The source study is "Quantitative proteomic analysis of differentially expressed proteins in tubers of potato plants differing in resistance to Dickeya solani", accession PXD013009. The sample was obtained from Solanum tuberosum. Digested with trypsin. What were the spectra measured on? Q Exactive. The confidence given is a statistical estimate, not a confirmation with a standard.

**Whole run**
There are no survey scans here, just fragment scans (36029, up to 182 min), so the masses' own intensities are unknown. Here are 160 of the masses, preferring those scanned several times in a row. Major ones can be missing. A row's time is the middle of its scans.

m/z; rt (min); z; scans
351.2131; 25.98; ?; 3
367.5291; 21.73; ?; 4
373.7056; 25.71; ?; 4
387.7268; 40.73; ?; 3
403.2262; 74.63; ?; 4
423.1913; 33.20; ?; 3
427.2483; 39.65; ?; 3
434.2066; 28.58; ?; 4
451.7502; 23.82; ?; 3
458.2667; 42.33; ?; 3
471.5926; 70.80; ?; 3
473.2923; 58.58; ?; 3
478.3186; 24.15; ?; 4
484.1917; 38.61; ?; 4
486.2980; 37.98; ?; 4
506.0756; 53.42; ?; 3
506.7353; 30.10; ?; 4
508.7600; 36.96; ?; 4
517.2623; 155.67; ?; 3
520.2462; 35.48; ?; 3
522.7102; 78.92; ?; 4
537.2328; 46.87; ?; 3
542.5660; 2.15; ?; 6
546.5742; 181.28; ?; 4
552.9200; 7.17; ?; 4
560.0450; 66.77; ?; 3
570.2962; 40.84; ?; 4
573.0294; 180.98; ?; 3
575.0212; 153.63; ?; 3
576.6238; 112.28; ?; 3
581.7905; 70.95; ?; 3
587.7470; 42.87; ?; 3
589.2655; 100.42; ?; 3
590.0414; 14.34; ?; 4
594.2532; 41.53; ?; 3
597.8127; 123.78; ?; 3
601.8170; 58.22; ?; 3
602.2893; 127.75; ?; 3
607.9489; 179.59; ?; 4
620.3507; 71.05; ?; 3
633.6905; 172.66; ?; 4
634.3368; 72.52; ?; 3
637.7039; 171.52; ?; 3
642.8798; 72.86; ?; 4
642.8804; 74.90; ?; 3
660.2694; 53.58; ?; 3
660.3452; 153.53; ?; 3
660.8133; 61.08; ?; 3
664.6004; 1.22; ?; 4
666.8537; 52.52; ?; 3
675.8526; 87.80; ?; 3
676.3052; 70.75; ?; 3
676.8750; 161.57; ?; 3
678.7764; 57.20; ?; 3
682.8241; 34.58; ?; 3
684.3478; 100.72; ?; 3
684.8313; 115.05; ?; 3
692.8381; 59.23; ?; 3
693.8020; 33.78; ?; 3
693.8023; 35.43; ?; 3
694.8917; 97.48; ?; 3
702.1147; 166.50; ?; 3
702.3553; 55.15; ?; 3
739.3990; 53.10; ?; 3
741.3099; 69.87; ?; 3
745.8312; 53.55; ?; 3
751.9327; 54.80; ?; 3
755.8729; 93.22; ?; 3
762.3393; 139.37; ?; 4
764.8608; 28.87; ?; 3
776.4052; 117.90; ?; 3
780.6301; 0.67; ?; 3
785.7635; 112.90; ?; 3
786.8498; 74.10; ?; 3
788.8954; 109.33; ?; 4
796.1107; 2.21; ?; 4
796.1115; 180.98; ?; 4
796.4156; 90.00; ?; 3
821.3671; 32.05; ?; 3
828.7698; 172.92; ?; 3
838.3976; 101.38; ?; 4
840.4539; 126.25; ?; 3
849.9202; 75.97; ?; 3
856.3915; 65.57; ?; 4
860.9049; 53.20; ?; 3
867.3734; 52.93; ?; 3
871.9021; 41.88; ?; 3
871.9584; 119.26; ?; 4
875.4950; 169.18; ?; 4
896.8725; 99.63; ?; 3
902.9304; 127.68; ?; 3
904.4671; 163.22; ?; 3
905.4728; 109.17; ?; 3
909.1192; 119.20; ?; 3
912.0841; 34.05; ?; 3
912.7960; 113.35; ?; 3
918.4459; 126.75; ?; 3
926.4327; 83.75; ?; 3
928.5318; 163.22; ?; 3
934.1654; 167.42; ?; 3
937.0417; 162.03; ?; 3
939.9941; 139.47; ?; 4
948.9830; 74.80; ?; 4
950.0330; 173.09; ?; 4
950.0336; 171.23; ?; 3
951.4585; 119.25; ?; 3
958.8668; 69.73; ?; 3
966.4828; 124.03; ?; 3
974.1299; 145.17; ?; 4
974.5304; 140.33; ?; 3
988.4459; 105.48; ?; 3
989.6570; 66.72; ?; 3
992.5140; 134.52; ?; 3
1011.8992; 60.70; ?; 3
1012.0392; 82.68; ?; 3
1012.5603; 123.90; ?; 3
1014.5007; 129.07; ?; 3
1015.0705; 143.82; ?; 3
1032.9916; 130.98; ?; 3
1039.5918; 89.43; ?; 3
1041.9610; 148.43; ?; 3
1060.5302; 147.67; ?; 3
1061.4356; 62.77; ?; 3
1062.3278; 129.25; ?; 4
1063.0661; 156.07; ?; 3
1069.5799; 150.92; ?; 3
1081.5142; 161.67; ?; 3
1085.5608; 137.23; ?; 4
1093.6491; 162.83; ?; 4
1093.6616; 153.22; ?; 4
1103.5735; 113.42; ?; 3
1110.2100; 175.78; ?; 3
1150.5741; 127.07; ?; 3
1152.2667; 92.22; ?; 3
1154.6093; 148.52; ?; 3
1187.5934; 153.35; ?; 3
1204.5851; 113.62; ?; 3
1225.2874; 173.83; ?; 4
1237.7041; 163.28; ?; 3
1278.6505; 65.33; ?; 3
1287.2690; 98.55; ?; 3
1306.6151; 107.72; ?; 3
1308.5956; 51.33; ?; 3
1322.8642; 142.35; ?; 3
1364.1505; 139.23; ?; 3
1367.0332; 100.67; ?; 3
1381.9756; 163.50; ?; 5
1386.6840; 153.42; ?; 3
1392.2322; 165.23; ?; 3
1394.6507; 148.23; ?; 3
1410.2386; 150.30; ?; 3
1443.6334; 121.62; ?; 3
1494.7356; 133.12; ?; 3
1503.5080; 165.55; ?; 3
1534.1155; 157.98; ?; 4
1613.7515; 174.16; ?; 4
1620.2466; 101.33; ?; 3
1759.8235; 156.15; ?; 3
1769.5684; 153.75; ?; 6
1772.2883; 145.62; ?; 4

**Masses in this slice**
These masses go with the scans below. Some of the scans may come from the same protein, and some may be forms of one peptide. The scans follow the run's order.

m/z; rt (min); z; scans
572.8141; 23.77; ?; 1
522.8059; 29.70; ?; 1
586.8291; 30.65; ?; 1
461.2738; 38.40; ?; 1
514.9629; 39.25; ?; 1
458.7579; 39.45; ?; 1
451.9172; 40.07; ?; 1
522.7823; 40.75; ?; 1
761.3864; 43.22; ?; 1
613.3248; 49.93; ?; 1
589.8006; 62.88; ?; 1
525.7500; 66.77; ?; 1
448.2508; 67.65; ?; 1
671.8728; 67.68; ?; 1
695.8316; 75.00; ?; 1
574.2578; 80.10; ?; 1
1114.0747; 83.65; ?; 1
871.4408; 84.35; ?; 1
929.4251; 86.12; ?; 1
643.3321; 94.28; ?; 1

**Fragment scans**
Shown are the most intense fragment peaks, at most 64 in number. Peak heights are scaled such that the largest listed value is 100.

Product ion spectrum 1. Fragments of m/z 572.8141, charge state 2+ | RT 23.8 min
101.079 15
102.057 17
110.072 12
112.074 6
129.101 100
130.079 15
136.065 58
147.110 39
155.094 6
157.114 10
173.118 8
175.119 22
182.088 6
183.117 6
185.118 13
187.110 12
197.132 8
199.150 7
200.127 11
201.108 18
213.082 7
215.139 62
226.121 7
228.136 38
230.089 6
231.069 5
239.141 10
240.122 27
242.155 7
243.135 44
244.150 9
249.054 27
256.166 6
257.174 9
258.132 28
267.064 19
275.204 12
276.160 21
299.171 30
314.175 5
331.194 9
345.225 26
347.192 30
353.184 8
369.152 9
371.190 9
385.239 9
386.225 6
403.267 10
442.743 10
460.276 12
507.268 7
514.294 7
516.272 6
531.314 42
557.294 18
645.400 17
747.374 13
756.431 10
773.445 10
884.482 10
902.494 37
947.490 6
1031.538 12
Interpretation: LEEQLEQKK, secure
Fragment assignments:
y1: 147.110
y2: 275.204
y3: 403.267
y5: 645.400
y6: 773.445
y7: 902.494
y8: 1031.538
y8++: 516.272
b2: 243.135
y1-H2O: 129.101
y4-H2O: 514.294
y6-NH3: 756.431
y7-H2O: 884.482
y7-H2O++: 442.743
y8-H2O++: 507.268
a2: 215.139
EQL-H2O internal: 353.184
EQL internal: 371.190
immonium E: 102.057

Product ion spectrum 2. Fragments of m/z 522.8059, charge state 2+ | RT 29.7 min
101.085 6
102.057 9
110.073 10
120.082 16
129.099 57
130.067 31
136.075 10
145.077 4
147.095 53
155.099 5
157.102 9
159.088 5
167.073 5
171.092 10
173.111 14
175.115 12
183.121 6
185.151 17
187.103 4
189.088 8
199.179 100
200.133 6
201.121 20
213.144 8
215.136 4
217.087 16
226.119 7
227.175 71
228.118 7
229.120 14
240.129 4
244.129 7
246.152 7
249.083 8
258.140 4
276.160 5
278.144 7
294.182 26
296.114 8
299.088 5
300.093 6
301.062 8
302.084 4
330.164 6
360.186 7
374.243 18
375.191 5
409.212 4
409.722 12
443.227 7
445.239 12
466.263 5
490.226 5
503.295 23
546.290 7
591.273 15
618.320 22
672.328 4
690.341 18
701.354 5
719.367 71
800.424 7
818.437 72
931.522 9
Interpretation: LLVTDEARK, probable
Fragment assignments:
y4: 503.295
y5: 618.320
y6: 719.367
y6++: 360.186
y7: 818.437
y7++: 409.722
y8: 931.522
y8++: 466.263
b2: 227.175
y6-H2O: 701.354
y7-H2O: 800.424
a2: 199.179

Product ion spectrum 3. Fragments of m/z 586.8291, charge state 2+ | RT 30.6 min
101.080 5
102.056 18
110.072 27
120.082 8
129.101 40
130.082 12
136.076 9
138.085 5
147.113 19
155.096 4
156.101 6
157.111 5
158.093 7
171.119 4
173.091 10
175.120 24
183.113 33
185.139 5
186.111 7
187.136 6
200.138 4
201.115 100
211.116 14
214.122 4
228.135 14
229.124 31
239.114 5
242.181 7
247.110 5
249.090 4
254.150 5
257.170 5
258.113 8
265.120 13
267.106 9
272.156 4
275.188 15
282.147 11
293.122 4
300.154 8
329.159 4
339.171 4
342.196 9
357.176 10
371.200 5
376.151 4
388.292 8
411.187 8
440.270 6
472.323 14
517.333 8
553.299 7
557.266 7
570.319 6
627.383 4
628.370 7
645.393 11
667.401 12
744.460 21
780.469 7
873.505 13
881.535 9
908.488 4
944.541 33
Interpretation: EVAEVQELKK, secure
Fragment assignments:
y1: 147.113
y3: 388.292
y4: 517.333
y5: 645.393
y6: 744.460
y7: 873.505
y8: 944.541
b3: 300.154
y1-H2O: 129.101
y5-H2O: 627.383
y5-NH3: 628.370
b3-H2O: 282.147
b4-H2O: 411.187
a1: 102.056
EVQ internal: 357.176

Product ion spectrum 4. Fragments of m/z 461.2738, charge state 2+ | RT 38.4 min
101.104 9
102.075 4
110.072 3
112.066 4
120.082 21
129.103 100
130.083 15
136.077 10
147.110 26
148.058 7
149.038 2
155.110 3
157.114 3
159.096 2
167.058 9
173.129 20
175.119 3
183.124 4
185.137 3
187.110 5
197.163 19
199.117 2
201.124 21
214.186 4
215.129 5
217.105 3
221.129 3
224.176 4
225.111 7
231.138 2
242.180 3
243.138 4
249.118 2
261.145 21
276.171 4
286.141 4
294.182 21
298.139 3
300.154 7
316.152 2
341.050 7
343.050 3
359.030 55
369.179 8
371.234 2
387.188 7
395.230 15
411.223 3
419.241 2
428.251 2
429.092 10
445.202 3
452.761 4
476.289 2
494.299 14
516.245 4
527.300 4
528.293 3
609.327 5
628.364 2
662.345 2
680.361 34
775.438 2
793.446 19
Interpretation: KIADVTFK, secure
Fragment assignments:
y1: 147.110
y2: 294.182
y3: 395.230
y4: 494.299
y5: 609.327
y6: 680.361
y7: 793.446
b4: 428.251
b6: 628.364
b7: 775.438
y1-H2O: 129.103
y2-H2O: 276.171
y4-H2O: 476.289
y6-H2O: 662.345
b2-H2O: 224.176
b4-NH3: 411.223
p-NH3++: 452.761
ADV internal: 286.141
DVT-H2O internal: 298.139
IAD internal: 300.154
DVT internal: 316.152
ADVT internal: 387.188
immonium F: 120.082

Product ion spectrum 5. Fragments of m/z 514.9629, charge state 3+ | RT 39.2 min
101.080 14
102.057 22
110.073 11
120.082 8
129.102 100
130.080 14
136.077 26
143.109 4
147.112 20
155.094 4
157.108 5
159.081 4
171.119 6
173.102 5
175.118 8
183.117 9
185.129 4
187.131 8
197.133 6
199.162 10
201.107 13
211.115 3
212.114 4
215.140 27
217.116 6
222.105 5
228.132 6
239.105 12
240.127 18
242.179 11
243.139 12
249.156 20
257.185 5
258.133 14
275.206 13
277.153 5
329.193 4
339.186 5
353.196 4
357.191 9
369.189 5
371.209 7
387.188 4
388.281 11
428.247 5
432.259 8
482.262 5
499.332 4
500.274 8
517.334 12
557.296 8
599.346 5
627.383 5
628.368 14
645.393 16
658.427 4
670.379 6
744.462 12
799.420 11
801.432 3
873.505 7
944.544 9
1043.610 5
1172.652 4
Relative to scan 3, this peptide measures about 370.22 Da heavier. Recurring here: scan 3's y1, y4, y5, y6, y7 and y8. Moved by the same mass: scan 3's b3 to 670.379 (b6 here).
Interpretation: LEKEVAEVQELKK, secure
Fragment assignments:
y1: 147.112
y2: 275.206
y4: 517.334
y5: 645.393
y6: 744.462
y7: 873.505
y8: 944.544
y9: 1043.610
y10: 1172.652
b4: 500.274
b5: 599.346
b6: 670.379
b7: 799.420
y1-H2O: 129.102
y5-H2O: 627.383
y5-NH3: 628.368
y7-H2O++: 428.247
b4-H2O: 482.262
a2: 215.140
EKE internal: 387.188

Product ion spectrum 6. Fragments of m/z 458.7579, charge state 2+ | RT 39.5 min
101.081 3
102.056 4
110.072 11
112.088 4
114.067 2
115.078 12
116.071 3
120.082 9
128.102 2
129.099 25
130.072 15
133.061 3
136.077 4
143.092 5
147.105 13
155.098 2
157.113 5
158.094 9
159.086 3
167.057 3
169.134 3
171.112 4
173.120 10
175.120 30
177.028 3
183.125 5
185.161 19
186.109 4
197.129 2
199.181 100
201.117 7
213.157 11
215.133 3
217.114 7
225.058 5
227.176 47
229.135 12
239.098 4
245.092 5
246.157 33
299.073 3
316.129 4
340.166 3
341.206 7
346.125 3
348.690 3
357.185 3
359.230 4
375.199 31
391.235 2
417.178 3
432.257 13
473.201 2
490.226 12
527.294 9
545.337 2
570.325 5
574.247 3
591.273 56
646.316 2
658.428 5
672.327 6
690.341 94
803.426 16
Relative to scan 2, the neutral mass is about 128.10 Da lighter. Shared peaks include that scan's b2. Moved by the same mass: scan 2's y4 to 375.199 (y3 here), y5 to 490.226 (y4 here), y6 to 591.273 (y5 here), y7 to 690.341 (y6 here), y8 to 803.426 (y7 here).
Interpretation: LLVTDEAR, secure
Fragment assignments:
y1: 175.120
y2: 246.157
y3: 375.199
y4: 490.226
y5: 591.273
y6: 690.341
y7: 803.426
b2: 227.176
y1-NH3: 158.094
y3-H2O: 357.185
y4-NH3: 473.201
y5-NH3: 574.247
y6-H2O: 672.327
a2: 199.181
TDE internal: 346.125
immonium E: 102.056
immonium R-NH3: 112.088

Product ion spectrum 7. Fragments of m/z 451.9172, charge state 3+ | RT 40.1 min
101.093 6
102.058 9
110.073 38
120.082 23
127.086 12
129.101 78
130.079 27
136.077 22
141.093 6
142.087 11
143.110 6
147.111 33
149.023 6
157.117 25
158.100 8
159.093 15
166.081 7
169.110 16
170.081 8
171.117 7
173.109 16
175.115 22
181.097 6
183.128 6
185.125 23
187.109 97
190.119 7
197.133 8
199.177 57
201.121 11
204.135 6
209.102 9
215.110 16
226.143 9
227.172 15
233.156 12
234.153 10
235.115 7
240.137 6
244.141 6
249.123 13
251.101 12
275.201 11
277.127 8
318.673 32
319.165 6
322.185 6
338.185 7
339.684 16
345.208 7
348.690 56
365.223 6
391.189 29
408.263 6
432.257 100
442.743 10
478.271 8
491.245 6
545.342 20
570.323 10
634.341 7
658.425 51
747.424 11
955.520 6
Interpretation: DVALAHLETEKK, secure
Fragment assignments:
y1: 147.111
y5: 634.341
y6: 747.424
y7++: 442.743
y8: 955.520
y10++: 570.323
y1-H2O: 129.101
a2: 187.109
immonium H: 110.073

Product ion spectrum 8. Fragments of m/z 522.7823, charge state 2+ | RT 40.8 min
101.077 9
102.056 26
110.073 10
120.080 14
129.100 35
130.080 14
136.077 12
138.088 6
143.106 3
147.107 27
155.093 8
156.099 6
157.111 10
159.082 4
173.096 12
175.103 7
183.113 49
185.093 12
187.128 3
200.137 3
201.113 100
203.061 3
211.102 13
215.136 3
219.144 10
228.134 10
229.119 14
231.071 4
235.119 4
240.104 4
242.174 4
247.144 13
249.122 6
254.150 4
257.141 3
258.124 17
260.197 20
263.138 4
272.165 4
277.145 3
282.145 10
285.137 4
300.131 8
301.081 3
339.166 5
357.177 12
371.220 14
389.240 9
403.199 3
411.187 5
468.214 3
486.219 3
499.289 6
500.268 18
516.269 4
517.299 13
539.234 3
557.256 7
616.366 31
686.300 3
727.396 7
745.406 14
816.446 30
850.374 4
Relative to scan 3, the neutral mass is about 128.09 Da lighter. Shifted by that mass: scan 3's y3 to 260.197 (y2 here), y4 to 389.240 (y3 here), y5 to 517.299 (y4 here), y6 to 616.366 (y5 here), y7 to 745.406 (y6 here).
Interpretation: EVAEVQELK, secure
Fragment assignments:
y2: 260.197
y3: 389.240
y4: 517.299
y5: 616.366
y6: 745.406
y7: 816.446
b2: 229.119
y4-H2O: 499.289
y4-NH3: 500.268
y6-H2O: 727.396
b3-H2O: 282.145
b4-H2O: 411.187
a1: 102.056
EVQ-H2O internal: 339.166
EVQ internal: 357.177
EVQE internal: 486.219

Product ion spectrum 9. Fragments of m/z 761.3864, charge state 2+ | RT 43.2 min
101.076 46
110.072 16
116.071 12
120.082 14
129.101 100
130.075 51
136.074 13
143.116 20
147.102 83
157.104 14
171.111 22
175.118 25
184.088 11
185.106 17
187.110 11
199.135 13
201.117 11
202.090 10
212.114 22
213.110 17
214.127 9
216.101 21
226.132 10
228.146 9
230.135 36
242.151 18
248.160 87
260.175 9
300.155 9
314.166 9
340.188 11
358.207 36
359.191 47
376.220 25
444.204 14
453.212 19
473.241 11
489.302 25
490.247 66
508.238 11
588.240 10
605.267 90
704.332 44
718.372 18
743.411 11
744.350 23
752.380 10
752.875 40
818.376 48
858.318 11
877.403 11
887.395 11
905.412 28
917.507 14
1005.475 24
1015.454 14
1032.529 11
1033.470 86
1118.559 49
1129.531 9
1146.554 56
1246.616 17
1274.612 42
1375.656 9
Interpretation: RAFDDVNSQLQTK, secure
Fragment assignments:
y2: 248.160
y3: 376.220
y4: 489.302
y8: 917.507
y9: 1032.529
b2: 228.146
b5: 605.267
b6: 704.332
b7: 818.376
b8: 905.412
b8++: 453.212
b9: 1033.470
b10: 1146.554
b11: 1274.612
b12: 1375.656
y1-H2O: 129.101
y3-H2O: 358.207
y3-NH3: 359.191
b5-NH3: 588.240
b8-H2O: 887.395
b8-H2O++: 444.204
b9-H2O: 1015.454
b9-H2O++: 508.238
b10-NH3: 1129.531
a9: 1005.475
a10: 1118.559
a11: 1246.616
p-H2O++: 752.380
p-NH3++: 752.875
QL internal: 242.151
immonium F: 120.082

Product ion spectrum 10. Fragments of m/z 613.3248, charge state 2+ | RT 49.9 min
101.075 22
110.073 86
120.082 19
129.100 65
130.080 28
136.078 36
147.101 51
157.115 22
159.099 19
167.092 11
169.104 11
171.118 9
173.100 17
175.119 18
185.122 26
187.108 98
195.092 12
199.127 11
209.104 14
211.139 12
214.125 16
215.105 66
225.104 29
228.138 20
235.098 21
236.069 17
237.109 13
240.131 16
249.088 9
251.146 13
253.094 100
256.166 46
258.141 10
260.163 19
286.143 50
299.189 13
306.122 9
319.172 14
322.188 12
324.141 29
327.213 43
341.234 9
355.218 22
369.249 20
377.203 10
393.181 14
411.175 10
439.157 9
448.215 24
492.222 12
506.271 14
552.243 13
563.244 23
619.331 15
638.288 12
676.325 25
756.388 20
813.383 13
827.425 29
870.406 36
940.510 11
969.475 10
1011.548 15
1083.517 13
Relative to scan 7, this peptide measures about 128.09 Da lighter. Shifted by that mass, divided by the ion's charge: that scan's y6 to 619.331 (y5 here), y8 to 827.425 (y7 here), y10++ to 506.271 (y9++ here).
Interpretation: DVALAHLETEK, secure
Fragment assignments:
y3: 377.203
y5: 619.331
y6: 756.388
y7: 827.425
y8: 940.510
y9: 1011.548
y9++: 506.271
b2: 215.105
b3: 286.143
a2: 187.108
ALA internal: 256.166
LAH internal: 322.188
immonium H: 110.073
Looks chimeric with: DHASVQLNVGHLDESGR (3+, m/z 611.97): y1 175.119, b2 253.094, y3 319.172, y4 448.215, y5 563.244, b6 638.288, y6 676.325, y7 813.383, y8 870.406, y9 969.475, y10 1083.517

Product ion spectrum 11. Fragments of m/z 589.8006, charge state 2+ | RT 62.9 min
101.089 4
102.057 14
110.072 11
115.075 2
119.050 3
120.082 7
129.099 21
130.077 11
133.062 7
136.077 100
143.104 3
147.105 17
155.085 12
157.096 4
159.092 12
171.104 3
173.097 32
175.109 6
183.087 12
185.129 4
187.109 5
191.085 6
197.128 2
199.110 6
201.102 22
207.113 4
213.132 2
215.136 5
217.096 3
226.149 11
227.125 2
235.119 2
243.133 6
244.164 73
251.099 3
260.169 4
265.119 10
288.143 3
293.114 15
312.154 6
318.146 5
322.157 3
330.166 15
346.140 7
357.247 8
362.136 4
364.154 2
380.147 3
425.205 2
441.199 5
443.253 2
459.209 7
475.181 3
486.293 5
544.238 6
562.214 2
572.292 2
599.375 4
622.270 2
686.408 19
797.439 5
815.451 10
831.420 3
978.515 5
Interpretation: EAYESIEIPK, secure
Fragment assignments:
y2: 244.164
y3: 357.247
y4: 486.293
y5: 599.375
y6: 686.408
y7: 815.451
y8: 978.515
b3: 364.154
y7-H2O: 797.439
b3-H2O: 346.140
b4-H2O: 475.181
b5-H2O: 562.214
a1: 102.057
IE internal: 243.133
YE-CO internal: 265.119
YE internal: 293.114
ESI-H2O internal: 312.154
ESI internal: 330.166
YES-H2O internal: 362.136
YES internal: 380.147
SIEI internal: 443.253
ESIE internal: 459.209
immonium Y: 136.077

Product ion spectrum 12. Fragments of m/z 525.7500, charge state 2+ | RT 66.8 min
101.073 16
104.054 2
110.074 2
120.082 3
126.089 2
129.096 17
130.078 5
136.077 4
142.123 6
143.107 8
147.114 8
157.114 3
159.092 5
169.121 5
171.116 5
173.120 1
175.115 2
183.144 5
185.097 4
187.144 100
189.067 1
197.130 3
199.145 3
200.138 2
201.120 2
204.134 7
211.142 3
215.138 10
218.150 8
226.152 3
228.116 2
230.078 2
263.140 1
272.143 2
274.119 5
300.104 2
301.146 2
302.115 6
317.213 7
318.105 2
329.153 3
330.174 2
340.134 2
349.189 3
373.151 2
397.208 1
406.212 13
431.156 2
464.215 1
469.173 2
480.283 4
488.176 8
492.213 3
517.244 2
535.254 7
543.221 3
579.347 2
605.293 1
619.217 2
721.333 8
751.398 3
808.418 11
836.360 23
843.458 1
Interpretation: TIDWEGMAK, secure
Fragment assignments:
y1: 147.114
y2: 218.150
y3: 349.189
y4: 406.212
y5: 535.254
y6: 721.333
y7: 836.360
b2: 215.138
y2-H2O: 200.138
y2-NH3: 201.120
b2-H2O: 197.130
a2: 187.144
p-NH3++: 517.244
DW-CO internal: 274.119
DW internal: 302.115
WEG internal: 373.151
DWE internal: 431.156
DWEG internal: 488.176
immonium M: 104.054
immonium W: 159.092
Looks chimeric with: GALGGDVYLGK (2+, m/z 525.29): y2 204.134, y4 480.283, y5 579.347, y7 751.398, y8 808.418

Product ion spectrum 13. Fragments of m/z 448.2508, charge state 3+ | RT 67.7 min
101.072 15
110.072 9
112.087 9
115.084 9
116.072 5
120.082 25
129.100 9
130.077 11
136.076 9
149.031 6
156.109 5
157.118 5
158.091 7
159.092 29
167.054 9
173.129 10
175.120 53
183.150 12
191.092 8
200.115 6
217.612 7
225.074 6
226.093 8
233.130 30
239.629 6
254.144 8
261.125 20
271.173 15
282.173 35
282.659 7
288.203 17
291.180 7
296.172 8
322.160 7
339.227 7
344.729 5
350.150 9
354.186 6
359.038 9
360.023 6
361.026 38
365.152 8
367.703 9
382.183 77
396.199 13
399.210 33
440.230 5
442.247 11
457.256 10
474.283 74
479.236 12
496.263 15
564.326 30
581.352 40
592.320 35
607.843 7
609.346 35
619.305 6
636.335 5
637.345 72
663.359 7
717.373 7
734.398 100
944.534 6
Interpretation: QNRPIPYWIR, secure
Fragment assignments:
y1: 175.120
y2: 288.203
y3: 474.283
y4: 637.345
y5: 734.398
y5++: 367.703
y7: 944.534
y9++: 607.843
b3: 399.210
b4: 496.263
b5: 609.346
y1-NH3: 158.091
y2-NH3: 271.173
y3-NH3: 457.256
y5-NH3: 717.373
b3-NH3: 382.183
b4-NH3: 479.236
b4-H2O++: 239.629
b5-NH3: 592.320
b5-H2O++: 296.172
a1: 101.072
a5: 581.352
p-H2O+++: 442.247
PY-CO internal: 233.130
PY internal: 261.125
YW internal: 350.150
immonium R-NH3: 112.087
immonium Y: 136.076
immonium W: 159.092

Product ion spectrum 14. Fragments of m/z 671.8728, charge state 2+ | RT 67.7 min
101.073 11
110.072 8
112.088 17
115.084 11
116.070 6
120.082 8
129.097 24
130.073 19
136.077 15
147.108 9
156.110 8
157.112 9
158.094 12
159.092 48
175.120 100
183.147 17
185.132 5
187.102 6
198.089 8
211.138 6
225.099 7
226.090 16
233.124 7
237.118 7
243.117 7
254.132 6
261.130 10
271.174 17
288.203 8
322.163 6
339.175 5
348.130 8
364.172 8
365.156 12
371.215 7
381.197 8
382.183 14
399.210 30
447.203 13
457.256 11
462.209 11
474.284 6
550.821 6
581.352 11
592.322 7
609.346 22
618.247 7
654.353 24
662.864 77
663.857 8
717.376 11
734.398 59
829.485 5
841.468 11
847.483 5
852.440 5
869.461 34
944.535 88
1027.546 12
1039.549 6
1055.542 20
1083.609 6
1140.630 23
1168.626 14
Same neutral mass as scan 13, in a different charge state and at about the same time. The peaks in common include scan 13's b3, b5, y1, y2, y3, y5 and y7.
Interpretation: QNRPIPYWIR, secure
Fragment assignments:
y1: 175.120
y2: 288.203
y3: 474.284
y5: 734.398
y6: 847.483
y7: 944.535
y8++: 550.821
b3: 399.210
b5: 609.346
b7: 869.461
b8: 1055.542
b9: 1168.626
y1-NH3: 158.094
y2-NH3: 271.174
y3-NH3: 457.256
y5-NH3: 717.376
y8-NH3: 1083.609
b2-H2O: 225.099
b3-H2O: 381.197
b3-NH3: 382.183
b5-NH3: 592.322
b7-NH3: 852.440
a3: 371.215
a5: 581.352
a7: 841.468
a8: 1027.546
a9: 1140.630
p-H2O++: 662.864
PYW internal: 447.203
immonium R-NH3: 112.088
immonium Y: 136.077
immonium W: 159.092

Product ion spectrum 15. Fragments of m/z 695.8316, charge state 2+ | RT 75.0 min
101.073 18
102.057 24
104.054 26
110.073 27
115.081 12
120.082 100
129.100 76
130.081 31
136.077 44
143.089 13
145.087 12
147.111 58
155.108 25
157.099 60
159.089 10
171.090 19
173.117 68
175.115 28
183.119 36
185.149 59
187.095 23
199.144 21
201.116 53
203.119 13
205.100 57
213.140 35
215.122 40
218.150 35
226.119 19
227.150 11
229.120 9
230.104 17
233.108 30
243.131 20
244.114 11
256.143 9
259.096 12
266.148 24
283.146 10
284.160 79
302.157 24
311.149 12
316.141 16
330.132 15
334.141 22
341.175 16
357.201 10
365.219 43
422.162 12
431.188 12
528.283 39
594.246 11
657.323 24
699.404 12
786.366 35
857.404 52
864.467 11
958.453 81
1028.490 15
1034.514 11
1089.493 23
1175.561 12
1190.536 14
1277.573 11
Interpretation: LSTMTAEEYFAK, secure
Fragment assignments:
y1: 147.111
y2: 218.150
y3: 365.219
y4: 528.283
y5: 657.323
y6: 786.366
y7: 857.404
y8: 958.453
y9: 1089.493
y10: 1190.536
y11: 1277.573
b3-H2O: 284.160
AEE internal: 330.132
TMT internal: 334.141
immonium E: 102.057
immonium M: 104.054
immonium F: 120.082
immonium Y: 136.077

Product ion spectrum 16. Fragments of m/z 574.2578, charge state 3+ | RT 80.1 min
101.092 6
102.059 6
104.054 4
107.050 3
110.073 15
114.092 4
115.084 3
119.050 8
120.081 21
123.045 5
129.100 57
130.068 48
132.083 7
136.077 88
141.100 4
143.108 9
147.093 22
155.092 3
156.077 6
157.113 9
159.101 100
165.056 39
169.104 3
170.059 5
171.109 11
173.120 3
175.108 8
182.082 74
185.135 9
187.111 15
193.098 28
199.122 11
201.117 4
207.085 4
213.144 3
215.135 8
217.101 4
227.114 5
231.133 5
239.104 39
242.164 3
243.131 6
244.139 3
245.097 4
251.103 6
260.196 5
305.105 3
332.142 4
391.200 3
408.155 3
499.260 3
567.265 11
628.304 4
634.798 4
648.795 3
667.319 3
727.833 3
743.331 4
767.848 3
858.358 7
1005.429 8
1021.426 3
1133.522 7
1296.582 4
Interpretation: KFDDEIRNDYWGY, probable
Fragment assignments:
y1: 182.082
y2: 239.104
b3: 391.200
b9: 1133.522
b9++: 567.265
b10: 1296.582
b10++: 648.795
IRND internal: 499.260
immonium F: 120.081
immonium Y: 136.077

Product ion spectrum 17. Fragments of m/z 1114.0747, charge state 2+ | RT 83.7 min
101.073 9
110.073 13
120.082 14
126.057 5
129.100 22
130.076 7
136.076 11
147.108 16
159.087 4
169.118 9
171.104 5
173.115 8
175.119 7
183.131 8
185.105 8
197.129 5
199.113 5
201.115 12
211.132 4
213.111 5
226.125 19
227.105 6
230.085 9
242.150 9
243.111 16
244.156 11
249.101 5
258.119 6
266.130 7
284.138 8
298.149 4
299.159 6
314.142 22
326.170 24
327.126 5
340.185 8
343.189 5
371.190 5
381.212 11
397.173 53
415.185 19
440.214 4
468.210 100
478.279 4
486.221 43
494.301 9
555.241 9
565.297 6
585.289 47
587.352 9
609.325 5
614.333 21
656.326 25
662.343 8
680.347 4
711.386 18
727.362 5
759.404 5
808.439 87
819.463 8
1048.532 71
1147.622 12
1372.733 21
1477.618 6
Interpretation: (ac)-AEATAVAAQPQPELPPPPAMAK, probable
Fragment assignments:
y6: 614.333
y7: 711.386
y8: 808.439
y11: 1147.622
y13: 1372.733
b4: 415.185
b5: 486.221
b6: 585.289
b7: 656.326
b8: 727.362
b4-H2O: 397.173
b5-H2O: 468.210
PE internal: 227.105
AVA internal: 242.150
PEL internal: 340.185
PQPEL internal: 565.297

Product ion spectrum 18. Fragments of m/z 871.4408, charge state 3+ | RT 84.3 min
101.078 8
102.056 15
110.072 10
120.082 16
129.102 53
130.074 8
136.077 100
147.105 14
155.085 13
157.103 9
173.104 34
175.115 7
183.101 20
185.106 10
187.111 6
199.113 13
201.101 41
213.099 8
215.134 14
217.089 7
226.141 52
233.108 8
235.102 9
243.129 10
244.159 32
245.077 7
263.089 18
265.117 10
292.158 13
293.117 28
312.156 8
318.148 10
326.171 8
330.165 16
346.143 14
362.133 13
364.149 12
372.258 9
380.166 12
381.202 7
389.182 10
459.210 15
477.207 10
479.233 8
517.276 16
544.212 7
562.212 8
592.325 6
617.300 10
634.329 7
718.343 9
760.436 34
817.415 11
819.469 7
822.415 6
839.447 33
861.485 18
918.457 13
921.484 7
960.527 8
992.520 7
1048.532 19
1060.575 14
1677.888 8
Interpretation: EAYESIEIPKFEDTVTPQYKPK, probable
Fragment assignments:
y3: 372.258
y6: 760.436
y7: 861.485
y14: 1677.888
y14++: 839.447
y16++: 960.527
y18++: 1060.575
b3: 364.149
y1-H2O: 129.102
b3-H2O: 346.143
b5-H2O: 562.212
a1: 102.056
ESI-H2O internal: 312.156
ESI internal: 330.165
PQY internal: 389.182
ESIE internal: 459.210
PQYK internal: 517.276
PKFEDT internal: 718.343
immonium F: 120.082
immonium Y: 136.077

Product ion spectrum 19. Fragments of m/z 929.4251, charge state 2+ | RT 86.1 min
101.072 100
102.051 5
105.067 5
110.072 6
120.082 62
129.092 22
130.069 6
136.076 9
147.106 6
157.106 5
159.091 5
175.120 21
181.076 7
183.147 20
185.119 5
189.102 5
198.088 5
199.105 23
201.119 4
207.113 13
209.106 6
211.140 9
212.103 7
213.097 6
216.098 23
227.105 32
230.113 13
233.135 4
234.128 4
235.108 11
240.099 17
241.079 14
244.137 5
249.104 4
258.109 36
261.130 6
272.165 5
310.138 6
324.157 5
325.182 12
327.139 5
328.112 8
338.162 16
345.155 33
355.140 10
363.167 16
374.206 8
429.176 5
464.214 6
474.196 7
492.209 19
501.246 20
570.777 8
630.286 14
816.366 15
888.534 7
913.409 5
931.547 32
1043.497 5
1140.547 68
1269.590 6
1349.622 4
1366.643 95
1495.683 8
Interpretation: FSQEPEPINWEYYR, secure
Fragment assignments:
y1: 175.120
y3: 501.246
y4: 630.286
y5: 816.366
y7: 1043.497
y8: 1140.547
y8++: 570.777
y9: 1269.590
y10: 1366.643
y11: 1495.683
b2: 235.108
b3: 363.167
b4: 492.209
y10-NH3: 1349.622
b3-H2O: 345.155
b4-H2O: 474.196
a2: 207.113
a4: 464.214
SQ-H2O internal: 198.088
SQ internal: 216.098
QE-CO internal: 230.113
QE-H2O internal: 240.099
QE internal: 258.109
PEP internal: 324.157
immonium Q: 101.072
immonium F: 120.082
immonium Y: 136.076
immonium W: 159.091

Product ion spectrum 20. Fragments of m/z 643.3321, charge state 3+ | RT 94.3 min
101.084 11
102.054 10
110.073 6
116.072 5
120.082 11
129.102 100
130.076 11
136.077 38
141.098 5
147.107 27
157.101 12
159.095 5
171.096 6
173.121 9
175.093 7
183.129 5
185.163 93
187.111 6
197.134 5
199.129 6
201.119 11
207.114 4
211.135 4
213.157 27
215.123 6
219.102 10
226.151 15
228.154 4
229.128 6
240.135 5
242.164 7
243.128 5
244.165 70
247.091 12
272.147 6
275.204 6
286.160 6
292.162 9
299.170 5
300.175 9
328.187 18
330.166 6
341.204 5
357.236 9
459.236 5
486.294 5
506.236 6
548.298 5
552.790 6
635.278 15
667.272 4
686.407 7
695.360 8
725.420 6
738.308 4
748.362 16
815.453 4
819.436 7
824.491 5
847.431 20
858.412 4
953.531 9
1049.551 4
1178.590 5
Against scan 11, the neutral mass is about 749.39 Da heavier. Shared peaks include that scan's y2, y4, y6 and y7.
Interpretation: LVDMYKEAYESIEIPK, secure
Fragment assignments:
y2: 244.165
y4: 486.294
y6: 686.407
y7: 815.453
y9: 1049.551
y10: 1178.590
y14++: 858.412
b2: 213.157
b3: 328.187
y1-H2O: 129.102
a2: 185.163
ESI internal: 330.166
immonium E: 102.054
immonium Y: 136.077

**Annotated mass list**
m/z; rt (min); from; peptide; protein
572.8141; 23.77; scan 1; LEEQLEQKK; Remorin (A0ABQ7WPJ6)
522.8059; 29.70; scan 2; LLVTDEARK; ATP synthase subunit d, mitochondrial (A0ABQ7WBC8)
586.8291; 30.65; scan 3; EVAEVQELKK; ATP synthase subunit d, mitochondrial (A0ABQ7WBC8)
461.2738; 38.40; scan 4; KIADVTFK; ATP synthase subunit d, mitochondrial (A0ABQ7WBC8)
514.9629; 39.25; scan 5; LEKEVAEVQELKK; ATP synthase subunit d, mitochondrial (A0ABQ7WBC8)
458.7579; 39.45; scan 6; LLVTDEAR; ATP synthase subunit d, mitochondrial (A0ABQ7WBC8)
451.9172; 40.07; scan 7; DVALAHLETEKK; Remorin (A0ABQ7WPJ6)
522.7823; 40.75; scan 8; EVAEVQELK; ATP synthase subunit d, mitochondrial (A0ABQ7WBC8)
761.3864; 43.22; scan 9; RAFDDVNSQLQTK; ATP synthase subunit d, mitochondrial (A0ABQ7WBC8)
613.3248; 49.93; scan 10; DVALAHLETEK; Remorin (A0ABQ7WPJ6)
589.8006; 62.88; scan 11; EAYESIEIPK; ATP synthase subunit d, mitochondrial (A0ABQ7WBC8)
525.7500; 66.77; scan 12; TIDWEGMAK; ATP synthase subunit d, mitochondrial (A0ABQ7WBC8)
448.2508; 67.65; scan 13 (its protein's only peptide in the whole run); QNRPIPYWIR; 60S ribosomal protein L39 (A0ABQ7U8E7) (rests on one peptide)
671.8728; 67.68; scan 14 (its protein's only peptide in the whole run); QNRPIPYWIR; 60S ribosomal protein L39 (A0ABQ7U8E7) (rests on one peptide)
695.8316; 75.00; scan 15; LSTMTAEEYFAK; ATP synthase subunit d, mitochondrial (A0ABQ7WBC8)
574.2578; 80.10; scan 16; KFDDEIRNDYWGY; ATP synthase subunit d, mitochondrial (A0ABQ7WBC8)
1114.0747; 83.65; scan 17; (ac)-AEATAVAAQPQPELPPPPAMAK; Remorin (A0ABQ7WPJ6)
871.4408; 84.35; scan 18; EAYESIEIPKFEDTVTPQYKPK; ATP synthase subunit d, mitochondrial (A0ABQ7WBC8)
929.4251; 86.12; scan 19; FSQEPEPINWEYYR; ATP synthase subunit d, mitochondrial (A0ABQ7WBC8)
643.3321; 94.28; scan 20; LVDMYKEAYESIEIPK; ATP synthase subunit d, mitochondrial (A0ABQ7WBC8)

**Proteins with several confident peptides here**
- Scans 1, 7, 10 and 17: 4 peptides of Remorin (KY290_002263, A0ABQ7WPJ6). These scans cover residues 2-23, 53-64 and 108-116 of its 174 residues.
- Scans 2, 3, 4, 5, 6, 8, 9, 11, 12, 15, 16, 18, 19 and 20: 14 peptides of ATP synthase subunit d, mitochondrial (KY290_009419, A0ABQ7WBC8). These scans cover residues 33-40, 44-61, 68-94, 101-128, 150-162, 164-175 and 182-194 of its 194 residues.